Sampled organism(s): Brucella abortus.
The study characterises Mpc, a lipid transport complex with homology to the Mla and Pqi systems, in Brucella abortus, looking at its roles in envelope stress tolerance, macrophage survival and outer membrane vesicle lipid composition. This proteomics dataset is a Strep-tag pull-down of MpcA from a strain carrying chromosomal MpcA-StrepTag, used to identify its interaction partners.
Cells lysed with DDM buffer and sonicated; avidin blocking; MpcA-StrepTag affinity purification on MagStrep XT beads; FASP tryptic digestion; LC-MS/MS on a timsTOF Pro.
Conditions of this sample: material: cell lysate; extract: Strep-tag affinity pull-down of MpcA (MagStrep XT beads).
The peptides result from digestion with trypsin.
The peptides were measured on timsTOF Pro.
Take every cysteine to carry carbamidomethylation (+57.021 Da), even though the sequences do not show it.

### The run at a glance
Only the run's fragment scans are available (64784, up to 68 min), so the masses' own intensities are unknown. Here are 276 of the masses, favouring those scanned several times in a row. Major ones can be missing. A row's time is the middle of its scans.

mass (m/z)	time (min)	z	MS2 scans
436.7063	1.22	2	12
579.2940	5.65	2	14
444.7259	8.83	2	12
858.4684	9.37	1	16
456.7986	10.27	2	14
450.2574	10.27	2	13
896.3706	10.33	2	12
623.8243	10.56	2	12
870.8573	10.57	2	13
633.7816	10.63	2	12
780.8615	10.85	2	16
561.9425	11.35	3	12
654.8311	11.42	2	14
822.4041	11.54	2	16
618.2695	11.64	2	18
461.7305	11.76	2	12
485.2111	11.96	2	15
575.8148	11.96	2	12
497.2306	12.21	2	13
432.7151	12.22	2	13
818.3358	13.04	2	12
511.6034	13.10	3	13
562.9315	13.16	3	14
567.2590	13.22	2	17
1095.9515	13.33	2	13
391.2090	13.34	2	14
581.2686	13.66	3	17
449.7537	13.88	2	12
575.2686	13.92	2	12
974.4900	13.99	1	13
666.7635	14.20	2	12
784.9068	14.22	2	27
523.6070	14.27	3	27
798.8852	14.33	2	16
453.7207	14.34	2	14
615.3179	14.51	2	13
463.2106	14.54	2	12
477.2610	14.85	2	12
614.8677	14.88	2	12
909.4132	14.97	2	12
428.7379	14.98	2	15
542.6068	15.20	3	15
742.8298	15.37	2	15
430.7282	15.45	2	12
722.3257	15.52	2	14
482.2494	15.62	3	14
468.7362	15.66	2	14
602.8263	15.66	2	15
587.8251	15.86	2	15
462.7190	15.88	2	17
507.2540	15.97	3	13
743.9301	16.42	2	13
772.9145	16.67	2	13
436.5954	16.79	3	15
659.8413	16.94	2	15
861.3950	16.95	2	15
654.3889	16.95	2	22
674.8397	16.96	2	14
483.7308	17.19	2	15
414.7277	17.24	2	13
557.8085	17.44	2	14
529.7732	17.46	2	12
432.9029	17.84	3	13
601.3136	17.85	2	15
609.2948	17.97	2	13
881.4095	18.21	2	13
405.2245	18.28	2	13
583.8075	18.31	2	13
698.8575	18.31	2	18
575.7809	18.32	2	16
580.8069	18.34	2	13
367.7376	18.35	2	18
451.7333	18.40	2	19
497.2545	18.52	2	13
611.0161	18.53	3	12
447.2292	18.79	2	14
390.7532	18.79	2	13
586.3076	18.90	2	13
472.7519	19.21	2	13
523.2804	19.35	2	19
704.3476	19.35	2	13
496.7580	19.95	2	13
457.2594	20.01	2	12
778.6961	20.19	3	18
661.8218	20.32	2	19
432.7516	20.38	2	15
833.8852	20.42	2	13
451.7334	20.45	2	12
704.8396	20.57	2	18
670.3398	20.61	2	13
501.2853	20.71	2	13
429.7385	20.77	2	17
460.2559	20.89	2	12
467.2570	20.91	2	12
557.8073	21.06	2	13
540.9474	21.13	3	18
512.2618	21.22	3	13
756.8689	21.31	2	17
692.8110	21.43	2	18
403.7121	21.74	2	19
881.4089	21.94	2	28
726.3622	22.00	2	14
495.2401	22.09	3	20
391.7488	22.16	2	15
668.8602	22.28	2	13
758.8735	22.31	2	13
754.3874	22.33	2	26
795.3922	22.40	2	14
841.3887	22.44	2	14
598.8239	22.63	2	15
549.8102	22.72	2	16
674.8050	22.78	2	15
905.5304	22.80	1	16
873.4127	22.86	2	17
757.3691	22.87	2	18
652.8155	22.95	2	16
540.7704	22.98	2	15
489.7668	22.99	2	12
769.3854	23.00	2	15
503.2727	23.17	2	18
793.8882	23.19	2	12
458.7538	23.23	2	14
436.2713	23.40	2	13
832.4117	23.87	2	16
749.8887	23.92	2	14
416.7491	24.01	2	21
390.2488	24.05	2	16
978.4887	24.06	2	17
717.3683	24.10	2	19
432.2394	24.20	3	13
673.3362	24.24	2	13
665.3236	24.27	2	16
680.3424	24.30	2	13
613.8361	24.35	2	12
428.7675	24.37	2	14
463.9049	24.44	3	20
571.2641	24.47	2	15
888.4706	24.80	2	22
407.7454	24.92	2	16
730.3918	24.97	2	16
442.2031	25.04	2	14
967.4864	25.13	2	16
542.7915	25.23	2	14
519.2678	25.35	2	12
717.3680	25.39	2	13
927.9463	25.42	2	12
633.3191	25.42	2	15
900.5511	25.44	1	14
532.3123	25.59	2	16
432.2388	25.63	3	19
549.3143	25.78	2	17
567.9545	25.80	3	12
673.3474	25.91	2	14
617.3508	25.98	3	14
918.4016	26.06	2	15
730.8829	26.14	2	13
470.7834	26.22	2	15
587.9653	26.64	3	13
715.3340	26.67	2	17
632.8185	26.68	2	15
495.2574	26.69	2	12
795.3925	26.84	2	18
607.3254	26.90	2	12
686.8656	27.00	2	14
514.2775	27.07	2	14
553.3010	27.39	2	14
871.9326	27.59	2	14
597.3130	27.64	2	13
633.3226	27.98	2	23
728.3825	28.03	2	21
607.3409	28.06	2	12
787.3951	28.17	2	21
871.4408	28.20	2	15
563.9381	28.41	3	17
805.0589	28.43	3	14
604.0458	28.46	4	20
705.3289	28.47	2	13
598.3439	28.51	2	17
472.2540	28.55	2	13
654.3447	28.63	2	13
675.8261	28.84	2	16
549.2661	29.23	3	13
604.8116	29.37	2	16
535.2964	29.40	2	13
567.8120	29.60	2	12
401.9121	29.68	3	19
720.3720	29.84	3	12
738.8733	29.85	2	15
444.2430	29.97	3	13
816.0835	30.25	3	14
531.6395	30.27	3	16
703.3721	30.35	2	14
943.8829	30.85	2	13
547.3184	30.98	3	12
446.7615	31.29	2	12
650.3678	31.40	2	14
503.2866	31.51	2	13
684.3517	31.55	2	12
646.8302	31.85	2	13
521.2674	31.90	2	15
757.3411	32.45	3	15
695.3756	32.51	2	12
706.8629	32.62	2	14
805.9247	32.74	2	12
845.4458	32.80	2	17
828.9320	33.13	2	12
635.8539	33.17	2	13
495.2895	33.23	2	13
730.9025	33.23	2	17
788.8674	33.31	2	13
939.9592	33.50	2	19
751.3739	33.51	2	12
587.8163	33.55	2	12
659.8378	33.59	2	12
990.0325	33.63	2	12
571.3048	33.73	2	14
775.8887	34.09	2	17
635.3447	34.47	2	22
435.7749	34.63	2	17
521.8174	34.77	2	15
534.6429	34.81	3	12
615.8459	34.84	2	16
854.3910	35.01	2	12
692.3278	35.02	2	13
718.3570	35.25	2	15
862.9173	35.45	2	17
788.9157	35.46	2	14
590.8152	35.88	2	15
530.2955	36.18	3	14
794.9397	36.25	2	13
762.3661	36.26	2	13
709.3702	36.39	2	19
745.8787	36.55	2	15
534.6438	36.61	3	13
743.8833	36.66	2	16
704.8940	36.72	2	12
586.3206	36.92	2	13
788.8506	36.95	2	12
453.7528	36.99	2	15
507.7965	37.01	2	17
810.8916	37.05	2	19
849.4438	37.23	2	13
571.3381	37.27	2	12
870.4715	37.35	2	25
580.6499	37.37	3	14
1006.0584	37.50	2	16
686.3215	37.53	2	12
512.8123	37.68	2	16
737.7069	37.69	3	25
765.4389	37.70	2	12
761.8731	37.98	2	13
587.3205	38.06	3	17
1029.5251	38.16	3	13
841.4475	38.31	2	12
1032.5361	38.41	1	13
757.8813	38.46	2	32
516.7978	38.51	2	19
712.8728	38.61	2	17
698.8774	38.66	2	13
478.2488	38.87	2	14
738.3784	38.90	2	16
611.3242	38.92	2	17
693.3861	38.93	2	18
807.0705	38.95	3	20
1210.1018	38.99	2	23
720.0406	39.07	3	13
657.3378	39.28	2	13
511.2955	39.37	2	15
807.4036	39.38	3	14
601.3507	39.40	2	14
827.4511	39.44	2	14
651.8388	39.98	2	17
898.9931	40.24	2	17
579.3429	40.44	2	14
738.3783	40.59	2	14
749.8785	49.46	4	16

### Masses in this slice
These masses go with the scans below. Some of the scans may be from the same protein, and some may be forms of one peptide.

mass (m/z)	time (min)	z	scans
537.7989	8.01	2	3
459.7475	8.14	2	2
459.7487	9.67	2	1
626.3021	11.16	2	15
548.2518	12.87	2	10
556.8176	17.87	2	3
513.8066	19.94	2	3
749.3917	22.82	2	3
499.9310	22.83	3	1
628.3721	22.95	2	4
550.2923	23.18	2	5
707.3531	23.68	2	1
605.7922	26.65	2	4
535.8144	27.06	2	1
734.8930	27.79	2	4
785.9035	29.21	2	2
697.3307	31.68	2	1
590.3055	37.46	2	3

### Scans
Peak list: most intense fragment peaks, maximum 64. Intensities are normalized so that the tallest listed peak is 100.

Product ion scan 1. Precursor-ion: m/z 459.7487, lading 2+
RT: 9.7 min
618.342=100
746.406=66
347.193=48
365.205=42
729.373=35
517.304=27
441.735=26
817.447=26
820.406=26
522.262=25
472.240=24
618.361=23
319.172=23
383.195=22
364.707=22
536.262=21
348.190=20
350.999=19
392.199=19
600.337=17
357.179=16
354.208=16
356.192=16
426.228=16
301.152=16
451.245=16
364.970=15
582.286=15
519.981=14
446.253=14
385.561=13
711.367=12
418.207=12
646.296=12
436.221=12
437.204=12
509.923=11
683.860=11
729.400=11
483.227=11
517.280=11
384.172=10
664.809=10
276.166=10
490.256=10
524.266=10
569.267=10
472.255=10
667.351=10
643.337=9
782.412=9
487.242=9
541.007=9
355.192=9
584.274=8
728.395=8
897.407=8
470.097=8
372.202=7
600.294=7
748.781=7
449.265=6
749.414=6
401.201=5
Ions assigned: y3 +AEK 347.193 | y5 +GL 517.304 | y6 +T 618.342 | y7 +Q 746.406 | y8 +A 817.447 | b3 +TAQ 301.152 | b7 643.337 | y6-18 600.337 | y7-18 728.395 | y7-17 729.373 | y7-18^2+ 364.707
Peptide matches:
* TAQTGLAEK (confidence 0.99)

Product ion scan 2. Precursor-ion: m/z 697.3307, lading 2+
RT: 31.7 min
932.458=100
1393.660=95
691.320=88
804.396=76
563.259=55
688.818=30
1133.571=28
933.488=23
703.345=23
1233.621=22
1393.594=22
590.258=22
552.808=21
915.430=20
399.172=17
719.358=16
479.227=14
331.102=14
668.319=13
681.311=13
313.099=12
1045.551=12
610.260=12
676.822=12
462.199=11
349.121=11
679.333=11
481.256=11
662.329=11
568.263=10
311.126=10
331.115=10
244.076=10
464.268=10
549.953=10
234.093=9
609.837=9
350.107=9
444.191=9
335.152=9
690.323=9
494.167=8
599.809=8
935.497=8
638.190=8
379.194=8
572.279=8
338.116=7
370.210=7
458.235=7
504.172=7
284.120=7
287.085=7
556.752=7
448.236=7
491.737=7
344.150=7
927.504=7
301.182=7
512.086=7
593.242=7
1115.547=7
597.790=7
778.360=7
Ions assigned: y2 +CR 335.152 | y3 +L 448.236 | y4 +D 563.259 | y5 +Q 691.320 | y6 +L 804.396 | y7 +Q 932.458 | y8 +L 1045.551 | y10 +TS 1233.621 | b3 +CTS 349.121 | b4 +L 462.199 | b5 +Q 590.258 | b6 +L 703.345 | y7-17 915.430 | y9-17 1115.547 | b2-18 244.076 | b3-18 331.102 | b4-18 444.191 | a2 234.093 | precursor-17^2+ 688.818 | precursor 1393.660 | int QLQ 370.210
Peptide matches:
* CTSLQLQDLCR (confidence 0.99)

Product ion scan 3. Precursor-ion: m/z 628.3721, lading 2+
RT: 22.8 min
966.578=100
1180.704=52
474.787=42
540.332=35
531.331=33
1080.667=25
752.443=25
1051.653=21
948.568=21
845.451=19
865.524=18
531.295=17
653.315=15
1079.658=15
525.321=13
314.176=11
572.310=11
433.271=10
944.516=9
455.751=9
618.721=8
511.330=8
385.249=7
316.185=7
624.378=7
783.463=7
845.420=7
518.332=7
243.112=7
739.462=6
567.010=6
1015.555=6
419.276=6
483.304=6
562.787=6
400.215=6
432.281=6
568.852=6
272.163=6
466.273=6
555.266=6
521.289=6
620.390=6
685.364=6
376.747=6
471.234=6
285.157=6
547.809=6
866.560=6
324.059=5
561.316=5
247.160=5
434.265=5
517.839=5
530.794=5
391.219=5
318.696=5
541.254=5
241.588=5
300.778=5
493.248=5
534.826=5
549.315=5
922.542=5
Ions assigned: y4 391.219 | b8 752.443 | b9 +I 865.524 | b9^2+ 433.271 | b10 +T 966.578 | b11 +I 1079.658 | b11^2+ 540.332 | b12 +T 1180.704 | y3-18 272.163 | b7-18 620.390 | b10-18 948.568 | b10-18^2+ 474.787 | b11-18^2+ 531.331 | int AVN 285.157 | int TIT 316.185
Peptide matches:
* GKGPKAVNITITG (confidence 0.90)

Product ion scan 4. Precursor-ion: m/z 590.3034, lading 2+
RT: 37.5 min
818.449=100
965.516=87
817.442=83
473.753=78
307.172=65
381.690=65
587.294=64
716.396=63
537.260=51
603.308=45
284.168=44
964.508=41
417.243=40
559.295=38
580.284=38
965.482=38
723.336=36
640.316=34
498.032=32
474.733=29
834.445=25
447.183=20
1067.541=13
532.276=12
Ions assigned: y3 +LER 417.243 | y4 +D 532.276 | y5 +A 603.308 | y6 +L 716.396 | y7 +T 817.442 | y8 +F 964.508 | y8-18^2+ 473.753 | b4-17 447.183 | b5-18 559.295
Peptide matches:
* SQFTLADLER (confidence 0.99)

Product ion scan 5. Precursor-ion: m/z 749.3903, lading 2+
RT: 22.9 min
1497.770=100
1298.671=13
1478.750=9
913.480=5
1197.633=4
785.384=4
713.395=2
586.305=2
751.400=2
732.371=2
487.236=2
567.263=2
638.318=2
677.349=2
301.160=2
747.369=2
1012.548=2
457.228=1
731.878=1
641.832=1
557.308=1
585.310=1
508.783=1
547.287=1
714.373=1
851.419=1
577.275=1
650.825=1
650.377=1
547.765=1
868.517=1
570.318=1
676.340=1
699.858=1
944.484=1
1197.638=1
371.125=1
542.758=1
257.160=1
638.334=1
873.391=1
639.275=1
Ions assigned: y5 638.318 | y6 +F 785.384 | y7 +K 913.480 | y8 +V 1012.548 | y10 +GQ 1197.633 | y11 +T 1298.671 | b6 585.310 | b7 +K 713.395 | b12^2+ 676.340 | a6 557.308 | precursor 1497.770
Peptide matches:
* AQTGQVKFFNTEK (confidence 0.99)

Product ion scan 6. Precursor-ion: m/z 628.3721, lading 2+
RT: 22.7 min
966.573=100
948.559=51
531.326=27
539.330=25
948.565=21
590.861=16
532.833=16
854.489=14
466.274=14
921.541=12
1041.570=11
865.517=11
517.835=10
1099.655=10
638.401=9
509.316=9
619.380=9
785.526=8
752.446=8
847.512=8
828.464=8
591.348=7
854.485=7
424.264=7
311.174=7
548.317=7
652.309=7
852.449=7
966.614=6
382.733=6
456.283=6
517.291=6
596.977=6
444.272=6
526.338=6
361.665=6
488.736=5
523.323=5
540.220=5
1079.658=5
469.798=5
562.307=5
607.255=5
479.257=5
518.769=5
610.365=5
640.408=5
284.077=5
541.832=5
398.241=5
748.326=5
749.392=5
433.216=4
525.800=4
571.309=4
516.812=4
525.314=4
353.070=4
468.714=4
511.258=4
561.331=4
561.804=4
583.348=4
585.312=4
The same precursor as scan 3 and at about the same time. The peaks in common include scan 3's b8, b9, b10 and b11.
Ions assigned: b6 539.330 | b7 +V 638.401 | b8 +N 752.446 | b9 +I 865.517 | b10 +T 966.573 | b11 +I 1079.658 | b12^2+ +T 590.861 | y12-17^2+ 591.348 | b9-18 847.512 | b9-18^2+ 424.264 | b10-18 948.565 | b11-18^2+ 531.326 | int AVNI 398.241
Peptide matches:
* GKGPKAVNITITG (confidence 0.99)

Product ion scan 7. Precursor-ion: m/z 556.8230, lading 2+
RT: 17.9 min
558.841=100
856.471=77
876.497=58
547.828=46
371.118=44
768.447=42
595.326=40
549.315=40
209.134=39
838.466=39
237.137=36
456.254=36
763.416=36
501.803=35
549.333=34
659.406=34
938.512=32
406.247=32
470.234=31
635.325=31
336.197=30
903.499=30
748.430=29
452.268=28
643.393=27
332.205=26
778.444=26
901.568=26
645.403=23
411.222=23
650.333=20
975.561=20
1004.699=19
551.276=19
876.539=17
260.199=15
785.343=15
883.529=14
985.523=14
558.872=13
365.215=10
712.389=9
Ions assigned: y5 551.276 | y6 +V 650.333 | y7 +L 763.416 | y8 +I 876.497 | y9 +V 975.561 | b2 +HV 237.137 | b7 778.444 | b3-18 332.205 | b6-18 645.403
Peptide matches:
* HVILVTDSTK (confidence 0.99)

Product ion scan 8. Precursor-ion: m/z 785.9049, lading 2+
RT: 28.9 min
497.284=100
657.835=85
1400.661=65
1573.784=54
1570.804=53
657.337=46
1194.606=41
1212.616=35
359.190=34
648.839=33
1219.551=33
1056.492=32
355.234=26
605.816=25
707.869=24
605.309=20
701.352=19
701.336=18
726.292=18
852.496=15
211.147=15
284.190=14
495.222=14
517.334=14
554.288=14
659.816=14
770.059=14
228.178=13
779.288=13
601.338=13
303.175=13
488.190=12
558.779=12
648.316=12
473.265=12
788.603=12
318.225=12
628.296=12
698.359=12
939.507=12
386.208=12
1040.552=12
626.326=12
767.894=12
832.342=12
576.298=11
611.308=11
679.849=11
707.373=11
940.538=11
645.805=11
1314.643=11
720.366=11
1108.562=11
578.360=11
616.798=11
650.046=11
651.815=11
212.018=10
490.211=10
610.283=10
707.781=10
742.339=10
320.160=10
Ions assigned: y5 517.334 | y8 +YTA 852.496 | y9 +S 939.507 | y10 +T 1040.552 | y12 +DG 1212.616 | y13^2+ +T 657.337 | b4 359.190 | y12-18 1194.606 | y13-18^2+ 648.316 | y14-17^2+ 698.359 | precursor 1570.804
Peptide matches:
* ASVTDGTSYTASLVAK (confidence 0.90)

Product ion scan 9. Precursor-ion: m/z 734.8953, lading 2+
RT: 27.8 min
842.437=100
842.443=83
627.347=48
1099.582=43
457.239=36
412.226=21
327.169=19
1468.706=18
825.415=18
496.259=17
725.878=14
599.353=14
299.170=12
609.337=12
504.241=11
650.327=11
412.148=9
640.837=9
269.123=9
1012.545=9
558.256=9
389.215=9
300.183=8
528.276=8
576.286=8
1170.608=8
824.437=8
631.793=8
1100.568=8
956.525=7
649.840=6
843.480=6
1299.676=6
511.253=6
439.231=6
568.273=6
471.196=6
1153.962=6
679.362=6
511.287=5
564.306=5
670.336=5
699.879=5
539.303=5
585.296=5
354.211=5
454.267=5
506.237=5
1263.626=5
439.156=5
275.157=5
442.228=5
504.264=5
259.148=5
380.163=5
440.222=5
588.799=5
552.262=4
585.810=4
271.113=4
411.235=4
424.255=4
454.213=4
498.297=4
Ions assigned: y3 +NQK 389.215 | y4 +D 504.241 | y8 842.437 | y10 +GL 1012.545 | y11 +S 1099.582 | y12 +A 1170.608 | y12^2+ 585.810 | y13^2+ +Q 649.840 | b3 +AVQ 299.170 | b5 +AS 457.239 | b7 +GL 627.347 | y5-17 558.256 | y8-18 824.437 | y8-17 825.415 | y13-18^2+ 640.837 | b5-18 439.231 | b6-18 496.259 | b7-18 609.337 | a7 599.353 | precursor-18^2+ 725.878 | int PGLADN 568.273
Peptide matches:
* AVQASGLPGLADNQK (confidence 0.99)

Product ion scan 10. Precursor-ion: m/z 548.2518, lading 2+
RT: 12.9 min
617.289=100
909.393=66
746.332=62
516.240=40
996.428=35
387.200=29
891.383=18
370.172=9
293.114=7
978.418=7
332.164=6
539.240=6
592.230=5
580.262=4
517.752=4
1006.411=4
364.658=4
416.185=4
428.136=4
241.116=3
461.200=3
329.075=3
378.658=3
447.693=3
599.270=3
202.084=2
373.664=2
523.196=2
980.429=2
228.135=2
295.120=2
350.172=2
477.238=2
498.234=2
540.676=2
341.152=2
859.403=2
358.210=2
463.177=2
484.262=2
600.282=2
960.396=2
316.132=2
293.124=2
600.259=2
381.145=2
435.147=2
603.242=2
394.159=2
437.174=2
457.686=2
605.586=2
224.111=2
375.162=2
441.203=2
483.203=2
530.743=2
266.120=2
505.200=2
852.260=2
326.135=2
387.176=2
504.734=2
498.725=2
Ions assigned: y3 +PDR 387.200 | y4 +E 516.240 | y5 +T 617.289 | y6 +E 746.332 | y6^2+ 373.664 | y7 +Y 909.393 | y8 +S 996.428 | b3 +VSY 350.172 | b5 +ET 580.262 | y3-17 370.172 | y4-18 498.234 | y5-17 600.259 | y7-18 891.383 | y8-18 978.418 | b3-18 332.164 | b4-18 461.200 | precursor-18^2+ 539.240 | int YE 293.114 | int YET 394.159
Peptide matches:
* VSYETEPDR (confidence 0.99)

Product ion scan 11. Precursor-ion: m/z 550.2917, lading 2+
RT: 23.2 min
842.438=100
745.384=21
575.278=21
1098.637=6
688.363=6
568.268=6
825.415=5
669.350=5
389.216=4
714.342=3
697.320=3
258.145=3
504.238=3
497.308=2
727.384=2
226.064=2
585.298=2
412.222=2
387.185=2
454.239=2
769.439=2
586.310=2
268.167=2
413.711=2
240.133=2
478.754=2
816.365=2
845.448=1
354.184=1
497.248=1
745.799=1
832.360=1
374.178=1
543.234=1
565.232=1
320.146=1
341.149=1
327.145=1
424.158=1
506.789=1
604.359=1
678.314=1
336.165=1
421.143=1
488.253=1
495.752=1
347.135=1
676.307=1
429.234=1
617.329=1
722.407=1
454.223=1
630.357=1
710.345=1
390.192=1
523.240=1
Relative to scan 9, the neutral mass is about 369.21 Da lighter. Recurring here: that scan's y3, y4 and y8. Shifted by that mass: that scan's b7 to 258.145 (b3 here).
Ions assigned: y3 +NQK 389.216 | y4 +D 504.238 | y5 +A 575.278 | y6 +L 688.363 | y7 +G 745.384 | y8 +P 842.438 | b3 +SGL 258.145 | b5 +PG 412.222 | b9 825.415 | y7-18 727.384 | b3-18 240.133 | int GLP 268.167
Peptide matches:
* SGLPGLADNQK (confidence 0.99)

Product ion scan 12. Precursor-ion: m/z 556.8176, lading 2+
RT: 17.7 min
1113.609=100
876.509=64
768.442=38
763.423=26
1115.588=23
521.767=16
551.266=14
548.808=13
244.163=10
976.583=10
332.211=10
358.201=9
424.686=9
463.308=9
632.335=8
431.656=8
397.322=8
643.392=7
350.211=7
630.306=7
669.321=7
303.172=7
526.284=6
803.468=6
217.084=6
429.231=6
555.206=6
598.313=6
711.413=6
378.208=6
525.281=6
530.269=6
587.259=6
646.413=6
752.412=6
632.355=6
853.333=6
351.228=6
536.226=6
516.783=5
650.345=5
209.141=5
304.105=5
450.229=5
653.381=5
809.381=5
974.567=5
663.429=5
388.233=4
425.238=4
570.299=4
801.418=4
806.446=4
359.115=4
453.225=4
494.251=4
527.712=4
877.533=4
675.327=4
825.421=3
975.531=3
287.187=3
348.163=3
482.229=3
The same precursor as scan 7 and at about the same time. Shared peaks include that scan's y5, y6, y7 and y8.
Ions assigned: y4 450.229 | y5 +T 551.266 | y6 +V 650.345 | y7 +L 763.423 | y8 +I 876.509 | b4 463.308 | b6 +VT 663.429 | b6^2+ 332.211 | y6-18 632.335 | a2 209.141
Peptide matches:
* HVILVTDSTK (confidence 0.99)

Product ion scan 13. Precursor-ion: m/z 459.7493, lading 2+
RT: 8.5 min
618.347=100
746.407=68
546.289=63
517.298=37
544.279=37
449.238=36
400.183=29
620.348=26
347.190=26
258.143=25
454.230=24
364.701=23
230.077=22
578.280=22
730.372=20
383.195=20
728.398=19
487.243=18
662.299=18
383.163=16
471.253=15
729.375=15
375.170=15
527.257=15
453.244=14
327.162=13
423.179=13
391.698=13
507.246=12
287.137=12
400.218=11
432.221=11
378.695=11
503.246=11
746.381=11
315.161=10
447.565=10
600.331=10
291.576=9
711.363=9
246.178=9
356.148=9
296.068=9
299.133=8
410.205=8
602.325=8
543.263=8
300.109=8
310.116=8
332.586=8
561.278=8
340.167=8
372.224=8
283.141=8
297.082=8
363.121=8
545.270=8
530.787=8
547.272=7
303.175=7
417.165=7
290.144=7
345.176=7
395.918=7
Same precursor as scan 1. Recurring here: scan 1's y3, y5, y6 and y7.
Ions assigned: y3 +AEK 347.190 | y5 +GL 517.298 | y6 +T 618.347 | y7 +Q 746.407 | y2-18 258.143 | y6-18 600.331 | y7-18 728.398 | y7-17 729.375 | y7-18^2+ 364.701 | y8-18^2+ 400.218 | b3-18 283.141 | int QTG 287.137
Peptide matches:
* TAQTGLAEK (confidence 0.99)

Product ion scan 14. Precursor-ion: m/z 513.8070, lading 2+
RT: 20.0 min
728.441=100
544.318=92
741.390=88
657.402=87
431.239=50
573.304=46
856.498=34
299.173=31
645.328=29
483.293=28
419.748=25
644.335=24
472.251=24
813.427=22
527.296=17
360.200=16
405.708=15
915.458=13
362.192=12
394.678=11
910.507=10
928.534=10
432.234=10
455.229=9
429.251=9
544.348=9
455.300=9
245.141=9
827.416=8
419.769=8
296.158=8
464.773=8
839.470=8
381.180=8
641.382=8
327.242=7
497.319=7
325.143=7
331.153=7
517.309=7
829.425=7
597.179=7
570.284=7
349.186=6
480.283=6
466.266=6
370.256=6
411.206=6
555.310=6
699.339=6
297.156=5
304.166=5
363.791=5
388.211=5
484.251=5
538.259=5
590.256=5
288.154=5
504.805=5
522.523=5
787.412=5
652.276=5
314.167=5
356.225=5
Ions assigned: y3 +NAR 360.200 | y4 +A 431.239 | y5 +I 544.318 | y6 +I 657.402 | y7 +A 728.441 | y8 +Q 856.498 | b3 +VAQ 299.173 | b5 +AI 483.293 | y5-17 527.296 | y8-17 839.470 | y9-17 910.507 | b5-17 466.266 | a5 455.300 | precursor-18^2+ 504.805
Peptide matches:
* VAQAIIANAR (confidence 0.99)

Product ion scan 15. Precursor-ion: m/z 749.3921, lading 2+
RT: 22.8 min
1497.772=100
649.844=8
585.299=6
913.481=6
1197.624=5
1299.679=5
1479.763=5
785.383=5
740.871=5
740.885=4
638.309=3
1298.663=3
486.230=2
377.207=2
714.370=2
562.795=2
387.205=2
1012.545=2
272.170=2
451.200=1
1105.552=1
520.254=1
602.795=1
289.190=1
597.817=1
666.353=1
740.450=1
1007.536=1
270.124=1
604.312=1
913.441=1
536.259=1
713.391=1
The same precursor as scan 5 and at about the same time. Recurring here: that scan's b6, b7, y5, y6, y7, y8, y10 and y11.
Ions assigned: y3 +TEK 377.207 | y5 +FN 638.309 | y6 +F 785.383 | y7 +K 913.481 | y8 +V 1012.545 | y10 +GQ 1197.624 | y11 +T 1298.663 | y11^2+ 649.844 | b5 486.230 | b6 +V 585.299 | b7 +K 713.391 | b9 +FF 1007.536 | precursor-17^2+ 740.871 | precursor 1497.772
Peptide matches:
* AQTGQVKFFNTEK (confidence 0.99)

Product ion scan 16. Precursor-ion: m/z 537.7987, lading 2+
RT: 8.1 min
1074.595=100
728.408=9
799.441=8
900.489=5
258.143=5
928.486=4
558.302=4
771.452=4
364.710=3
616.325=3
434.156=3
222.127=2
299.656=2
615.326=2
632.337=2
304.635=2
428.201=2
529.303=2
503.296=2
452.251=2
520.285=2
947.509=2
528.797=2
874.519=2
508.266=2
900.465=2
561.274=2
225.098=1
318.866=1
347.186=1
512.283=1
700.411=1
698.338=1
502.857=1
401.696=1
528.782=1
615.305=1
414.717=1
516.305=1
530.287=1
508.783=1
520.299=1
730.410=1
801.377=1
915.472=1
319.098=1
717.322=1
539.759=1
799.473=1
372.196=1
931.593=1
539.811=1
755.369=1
Ions assigned: y3 +AEK 347.186 | b5 558.302 | b6 +G 615.326 | b7 +L 728.408 | b7^2+ 364.710 | b8 +A 799.441 | b9 +E 928.486 | y2-18 258.143 | y9-18 900.489 | b6-17^2+ 299.656 | a7 700.411 | a8 771.452 | precursor-18^2+ 528.797 | precursor 1074.595 | precursor-18^2+ M+1 529.303
Peptide matches:
* RTAQTGLAEK (confidence 0.98)

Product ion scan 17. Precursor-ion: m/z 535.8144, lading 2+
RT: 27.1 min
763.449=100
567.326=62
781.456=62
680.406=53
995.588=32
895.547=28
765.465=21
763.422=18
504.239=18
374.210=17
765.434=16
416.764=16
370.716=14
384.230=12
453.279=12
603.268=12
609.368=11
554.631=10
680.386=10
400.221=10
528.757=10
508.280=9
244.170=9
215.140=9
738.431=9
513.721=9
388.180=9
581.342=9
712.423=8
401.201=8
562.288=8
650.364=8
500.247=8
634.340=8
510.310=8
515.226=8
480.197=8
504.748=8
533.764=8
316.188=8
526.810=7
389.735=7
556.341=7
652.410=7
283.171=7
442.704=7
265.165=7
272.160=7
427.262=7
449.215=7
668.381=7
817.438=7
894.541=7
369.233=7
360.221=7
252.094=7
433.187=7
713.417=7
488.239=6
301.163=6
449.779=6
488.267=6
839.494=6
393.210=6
Against scan 3, the neutral mass is about 185.12 Da lighter. Shifted by that mass: that scan's b8 to 567.326 (b6 here), b9 to 680.406 (b7 here), b10 to 781.456 (b8 here), b11 to 894.541 (b9 here), b12 to 995.588 (b10 here).
Ions assigned: b5 453.279 | b6 +N 567.326 | b7 +I 680.406 | b8 +T 781.456 | b9 +I 894.541 | b10 +T 995.588 | y3-18 272.160 | b3-18 265.165 | b8-18 763.449 | a7 652.410 | precursor-18^2+ 526.810 | int IT 215.140 | int TIT 316.188
Peptide matches:
* GPKAVNITITG (confidence 0.99)

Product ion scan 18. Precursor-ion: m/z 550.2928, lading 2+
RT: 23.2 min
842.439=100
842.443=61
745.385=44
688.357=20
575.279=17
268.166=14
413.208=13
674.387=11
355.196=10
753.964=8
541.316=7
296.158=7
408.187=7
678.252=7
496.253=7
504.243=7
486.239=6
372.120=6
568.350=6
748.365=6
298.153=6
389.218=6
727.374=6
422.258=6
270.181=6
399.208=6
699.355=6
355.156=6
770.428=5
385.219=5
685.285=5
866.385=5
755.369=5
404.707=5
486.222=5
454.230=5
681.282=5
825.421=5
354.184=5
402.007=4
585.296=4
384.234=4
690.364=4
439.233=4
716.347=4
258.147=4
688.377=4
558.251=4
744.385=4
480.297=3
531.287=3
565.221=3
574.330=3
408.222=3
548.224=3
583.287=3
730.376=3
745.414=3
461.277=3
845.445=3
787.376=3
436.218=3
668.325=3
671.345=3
The same precursor as scan 11 and at about the same time. Shared peaks include that scan's b3, b9, y3, y4, y5, y6, y7 and y8.
Ions assigned: y3 +NQK 389.218 | y4 +D 504.243 | y5 +A 575.279 | y6 +L 688.357 | y7 +G 745.385 | y8 +P 842.439 | b3 +SGL 258.147 | b4 +P 355.196 | b9 825.421 | y4-18 486.222 | y5-17 558.251 | y6-17 671.345 | y7-18 727.374 | y8-17^2+ 413.208 | int GLP 268.166 | int PGLAD 454.230
Peptide matches:
* SGLPGLADNQK (confidence 0.99)

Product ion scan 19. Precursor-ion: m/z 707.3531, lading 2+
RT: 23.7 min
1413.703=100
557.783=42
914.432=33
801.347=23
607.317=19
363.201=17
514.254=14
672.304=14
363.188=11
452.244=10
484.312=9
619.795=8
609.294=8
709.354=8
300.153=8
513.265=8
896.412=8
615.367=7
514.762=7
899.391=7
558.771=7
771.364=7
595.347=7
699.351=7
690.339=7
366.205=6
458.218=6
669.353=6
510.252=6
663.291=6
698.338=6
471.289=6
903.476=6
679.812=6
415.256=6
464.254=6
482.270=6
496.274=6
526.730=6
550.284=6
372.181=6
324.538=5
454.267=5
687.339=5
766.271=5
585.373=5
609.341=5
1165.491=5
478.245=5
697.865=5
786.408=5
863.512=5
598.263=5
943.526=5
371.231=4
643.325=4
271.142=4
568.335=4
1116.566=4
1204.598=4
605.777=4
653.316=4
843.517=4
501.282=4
Ions assigned: no ion series assigned
Peptide matches: not identified

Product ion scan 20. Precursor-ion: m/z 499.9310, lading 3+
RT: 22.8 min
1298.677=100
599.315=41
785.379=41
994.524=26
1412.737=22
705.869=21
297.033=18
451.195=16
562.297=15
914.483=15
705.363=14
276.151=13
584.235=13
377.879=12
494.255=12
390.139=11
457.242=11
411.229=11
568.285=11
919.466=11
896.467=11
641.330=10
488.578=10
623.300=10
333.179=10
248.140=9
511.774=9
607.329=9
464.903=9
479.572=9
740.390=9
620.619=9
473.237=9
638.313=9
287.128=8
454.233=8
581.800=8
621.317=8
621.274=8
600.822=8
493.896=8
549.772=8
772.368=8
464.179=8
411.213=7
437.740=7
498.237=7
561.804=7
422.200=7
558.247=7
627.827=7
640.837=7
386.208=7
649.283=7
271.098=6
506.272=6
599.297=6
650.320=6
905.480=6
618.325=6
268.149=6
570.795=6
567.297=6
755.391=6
The same neutral mass as scan 15, at another charge and at about the same time. Recurring here: scan 15's y5, y6 and y11.
Ions assigned: y2 +EK 276.151 | y5 +FNT 638.313 | y6 +F 785.379 | y7^2+ +K 457.242 | y10^2+ +GQV 599.315 | y11 +T 1298.677 | y4-18 473.237 | y8-18 994.524 | y9-18^2+ 561.804 | y9-17^2+ 562.297 | y11-18^2+ 640.837 | y11-17^2+ 641.330 | y12-17^2+ 705.363 | precursor-17^3+ 494.255 | y12-17^2+ M+1 705.869
Peptide matches:
* AQTGQVKFFNTEK (confidence 0.99)

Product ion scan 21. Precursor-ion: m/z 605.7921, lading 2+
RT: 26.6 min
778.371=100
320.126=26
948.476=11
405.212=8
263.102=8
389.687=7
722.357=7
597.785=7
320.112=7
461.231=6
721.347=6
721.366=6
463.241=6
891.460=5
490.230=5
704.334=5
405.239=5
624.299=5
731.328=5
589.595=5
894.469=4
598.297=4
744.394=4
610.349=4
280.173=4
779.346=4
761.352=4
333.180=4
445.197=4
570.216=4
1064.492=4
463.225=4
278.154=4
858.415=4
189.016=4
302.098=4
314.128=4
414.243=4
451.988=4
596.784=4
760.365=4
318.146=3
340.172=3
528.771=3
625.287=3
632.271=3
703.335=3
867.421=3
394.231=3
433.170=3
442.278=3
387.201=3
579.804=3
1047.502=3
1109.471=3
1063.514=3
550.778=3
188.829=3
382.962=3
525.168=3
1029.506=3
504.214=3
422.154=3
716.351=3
Ions assigned: no ion series assigned
Peptide matches: unidentified

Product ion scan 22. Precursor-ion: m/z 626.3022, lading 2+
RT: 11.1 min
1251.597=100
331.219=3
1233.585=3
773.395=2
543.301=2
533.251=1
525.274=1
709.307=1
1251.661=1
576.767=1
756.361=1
Ions assigned: y2 +RR 331.219 | y4 +PD 543.301 | y6 +TE 773.395 | y8^2+ +YE 533.251 | y9^2+ +S 576.767 | b6 709.307 | y6-17 756.361 | precursor 1251.597
Peptide matches:
* VSYETEPDRR (confidence 0.90)

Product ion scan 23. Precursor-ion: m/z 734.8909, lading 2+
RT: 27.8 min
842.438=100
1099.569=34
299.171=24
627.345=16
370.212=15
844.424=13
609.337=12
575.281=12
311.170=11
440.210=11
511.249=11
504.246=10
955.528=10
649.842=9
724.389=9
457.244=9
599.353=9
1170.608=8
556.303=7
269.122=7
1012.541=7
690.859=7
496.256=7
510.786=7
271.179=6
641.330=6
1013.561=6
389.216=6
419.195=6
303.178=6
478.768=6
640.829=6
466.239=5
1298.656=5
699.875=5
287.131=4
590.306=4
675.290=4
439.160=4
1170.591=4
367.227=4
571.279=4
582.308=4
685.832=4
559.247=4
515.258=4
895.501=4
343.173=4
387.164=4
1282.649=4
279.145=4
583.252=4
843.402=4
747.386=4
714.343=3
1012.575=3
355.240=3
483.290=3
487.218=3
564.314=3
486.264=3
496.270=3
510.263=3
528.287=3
Same precursor as scan 9 and at about the same time. Shared peaks include that scan's b7, y3, y4, y8, y10, y11, y12 and y13^2+.
Ions assigned: y3 +NQK 389.216 | y4 +D 504.246 | y5 +A 575.281 | y8 +PGL 842.438 | y9 +L 955.528 | y10 +G 1012.541 | y11 +S 1099.569 | y12 +A 1170.608 | y13 +Q 1298.656 | y13^2+ 649.842 | b3 +AVQ 299.171 | b4 +A 370.212 | b5 +S 457.244 | b7 +GL 627.345 | b8 +P 724.389 | y4-17 487.218 | y13-18^2+ 640.829 | y13-17^2+ 641.330 | y14-17^2+ 690.859 | b5-17 440.210 | b6-18 496.256 | b7-18 609.337 | a3 271.179 | a7 599.353
Peptide matches:
* AVQASGLPGLADNQK (confidence 0.99)

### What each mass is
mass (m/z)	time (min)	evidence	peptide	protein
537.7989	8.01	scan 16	RTAQTGLAEK	hisE
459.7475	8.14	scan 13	TAQTGLAEK	hisE
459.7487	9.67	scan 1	TAQTGLAEK	hisE
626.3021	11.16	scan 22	VSYETEPDRR	Cold-shock family protein (Q57C00)
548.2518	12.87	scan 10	VSYETEPDR	Cold-shock family protein (Q57C00)
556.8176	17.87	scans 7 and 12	HVILVTDSTK	glpR
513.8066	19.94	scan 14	VAQAIIANAR	glpR
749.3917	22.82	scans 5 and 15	AQTGQVKFFNTEK	Cold-shock family protein (Q57C00)
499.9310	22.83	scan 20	AQTGQVKFFNTEK	Cold-shock family protein (Q57C00)
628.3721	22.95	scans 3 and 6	GKGPKAVNITITG	Cold-shock family protein (Q57C00)
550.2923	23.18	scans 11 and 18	SGLPGLADNQK	Cold-shock family protein (Q57C00)
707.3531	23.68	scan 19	unknown	-
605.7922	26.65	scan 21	unknown	-
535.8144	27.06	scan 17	GPKAVNITITG	Cold-shock family protein (Q57C00)
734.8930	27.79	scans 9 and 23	AVQASGLPGLADNQK	Cold-shock family protein (Q57C00)
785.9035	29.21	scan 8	ASVTDGTSYTASLVAK	hisE
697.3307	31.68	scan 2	CTSLQLQDLCR	glpR
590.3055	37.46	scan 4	SQFTLADLER	hisE

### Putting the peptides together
- Scans 1, 4, 8, 13 and 16: 4 peptides of Phosphoribosyl-ATP pyrophosphatase (hisE, Q57AH2). These scans cover residues 2-11, 17-32 and 92-101 of its 107 residues.
- Scans 2, 7, 12 and 14: 3 peptides of GlpR, glycerol-3-phosphate transcriptional regulator (glpR, Q57FH9). These scans cover residues 191-210 and 233-243 of its 263 residues.
- Scans 3, 5, 6, 9, 10, 11, 15, 17, 18, 20, 22 and 23: 7 peptides of Cold-shock family protein (BruAb1_1506, Q57C00). These scans cover residues 2-14 and 34-71 of its 71 residues.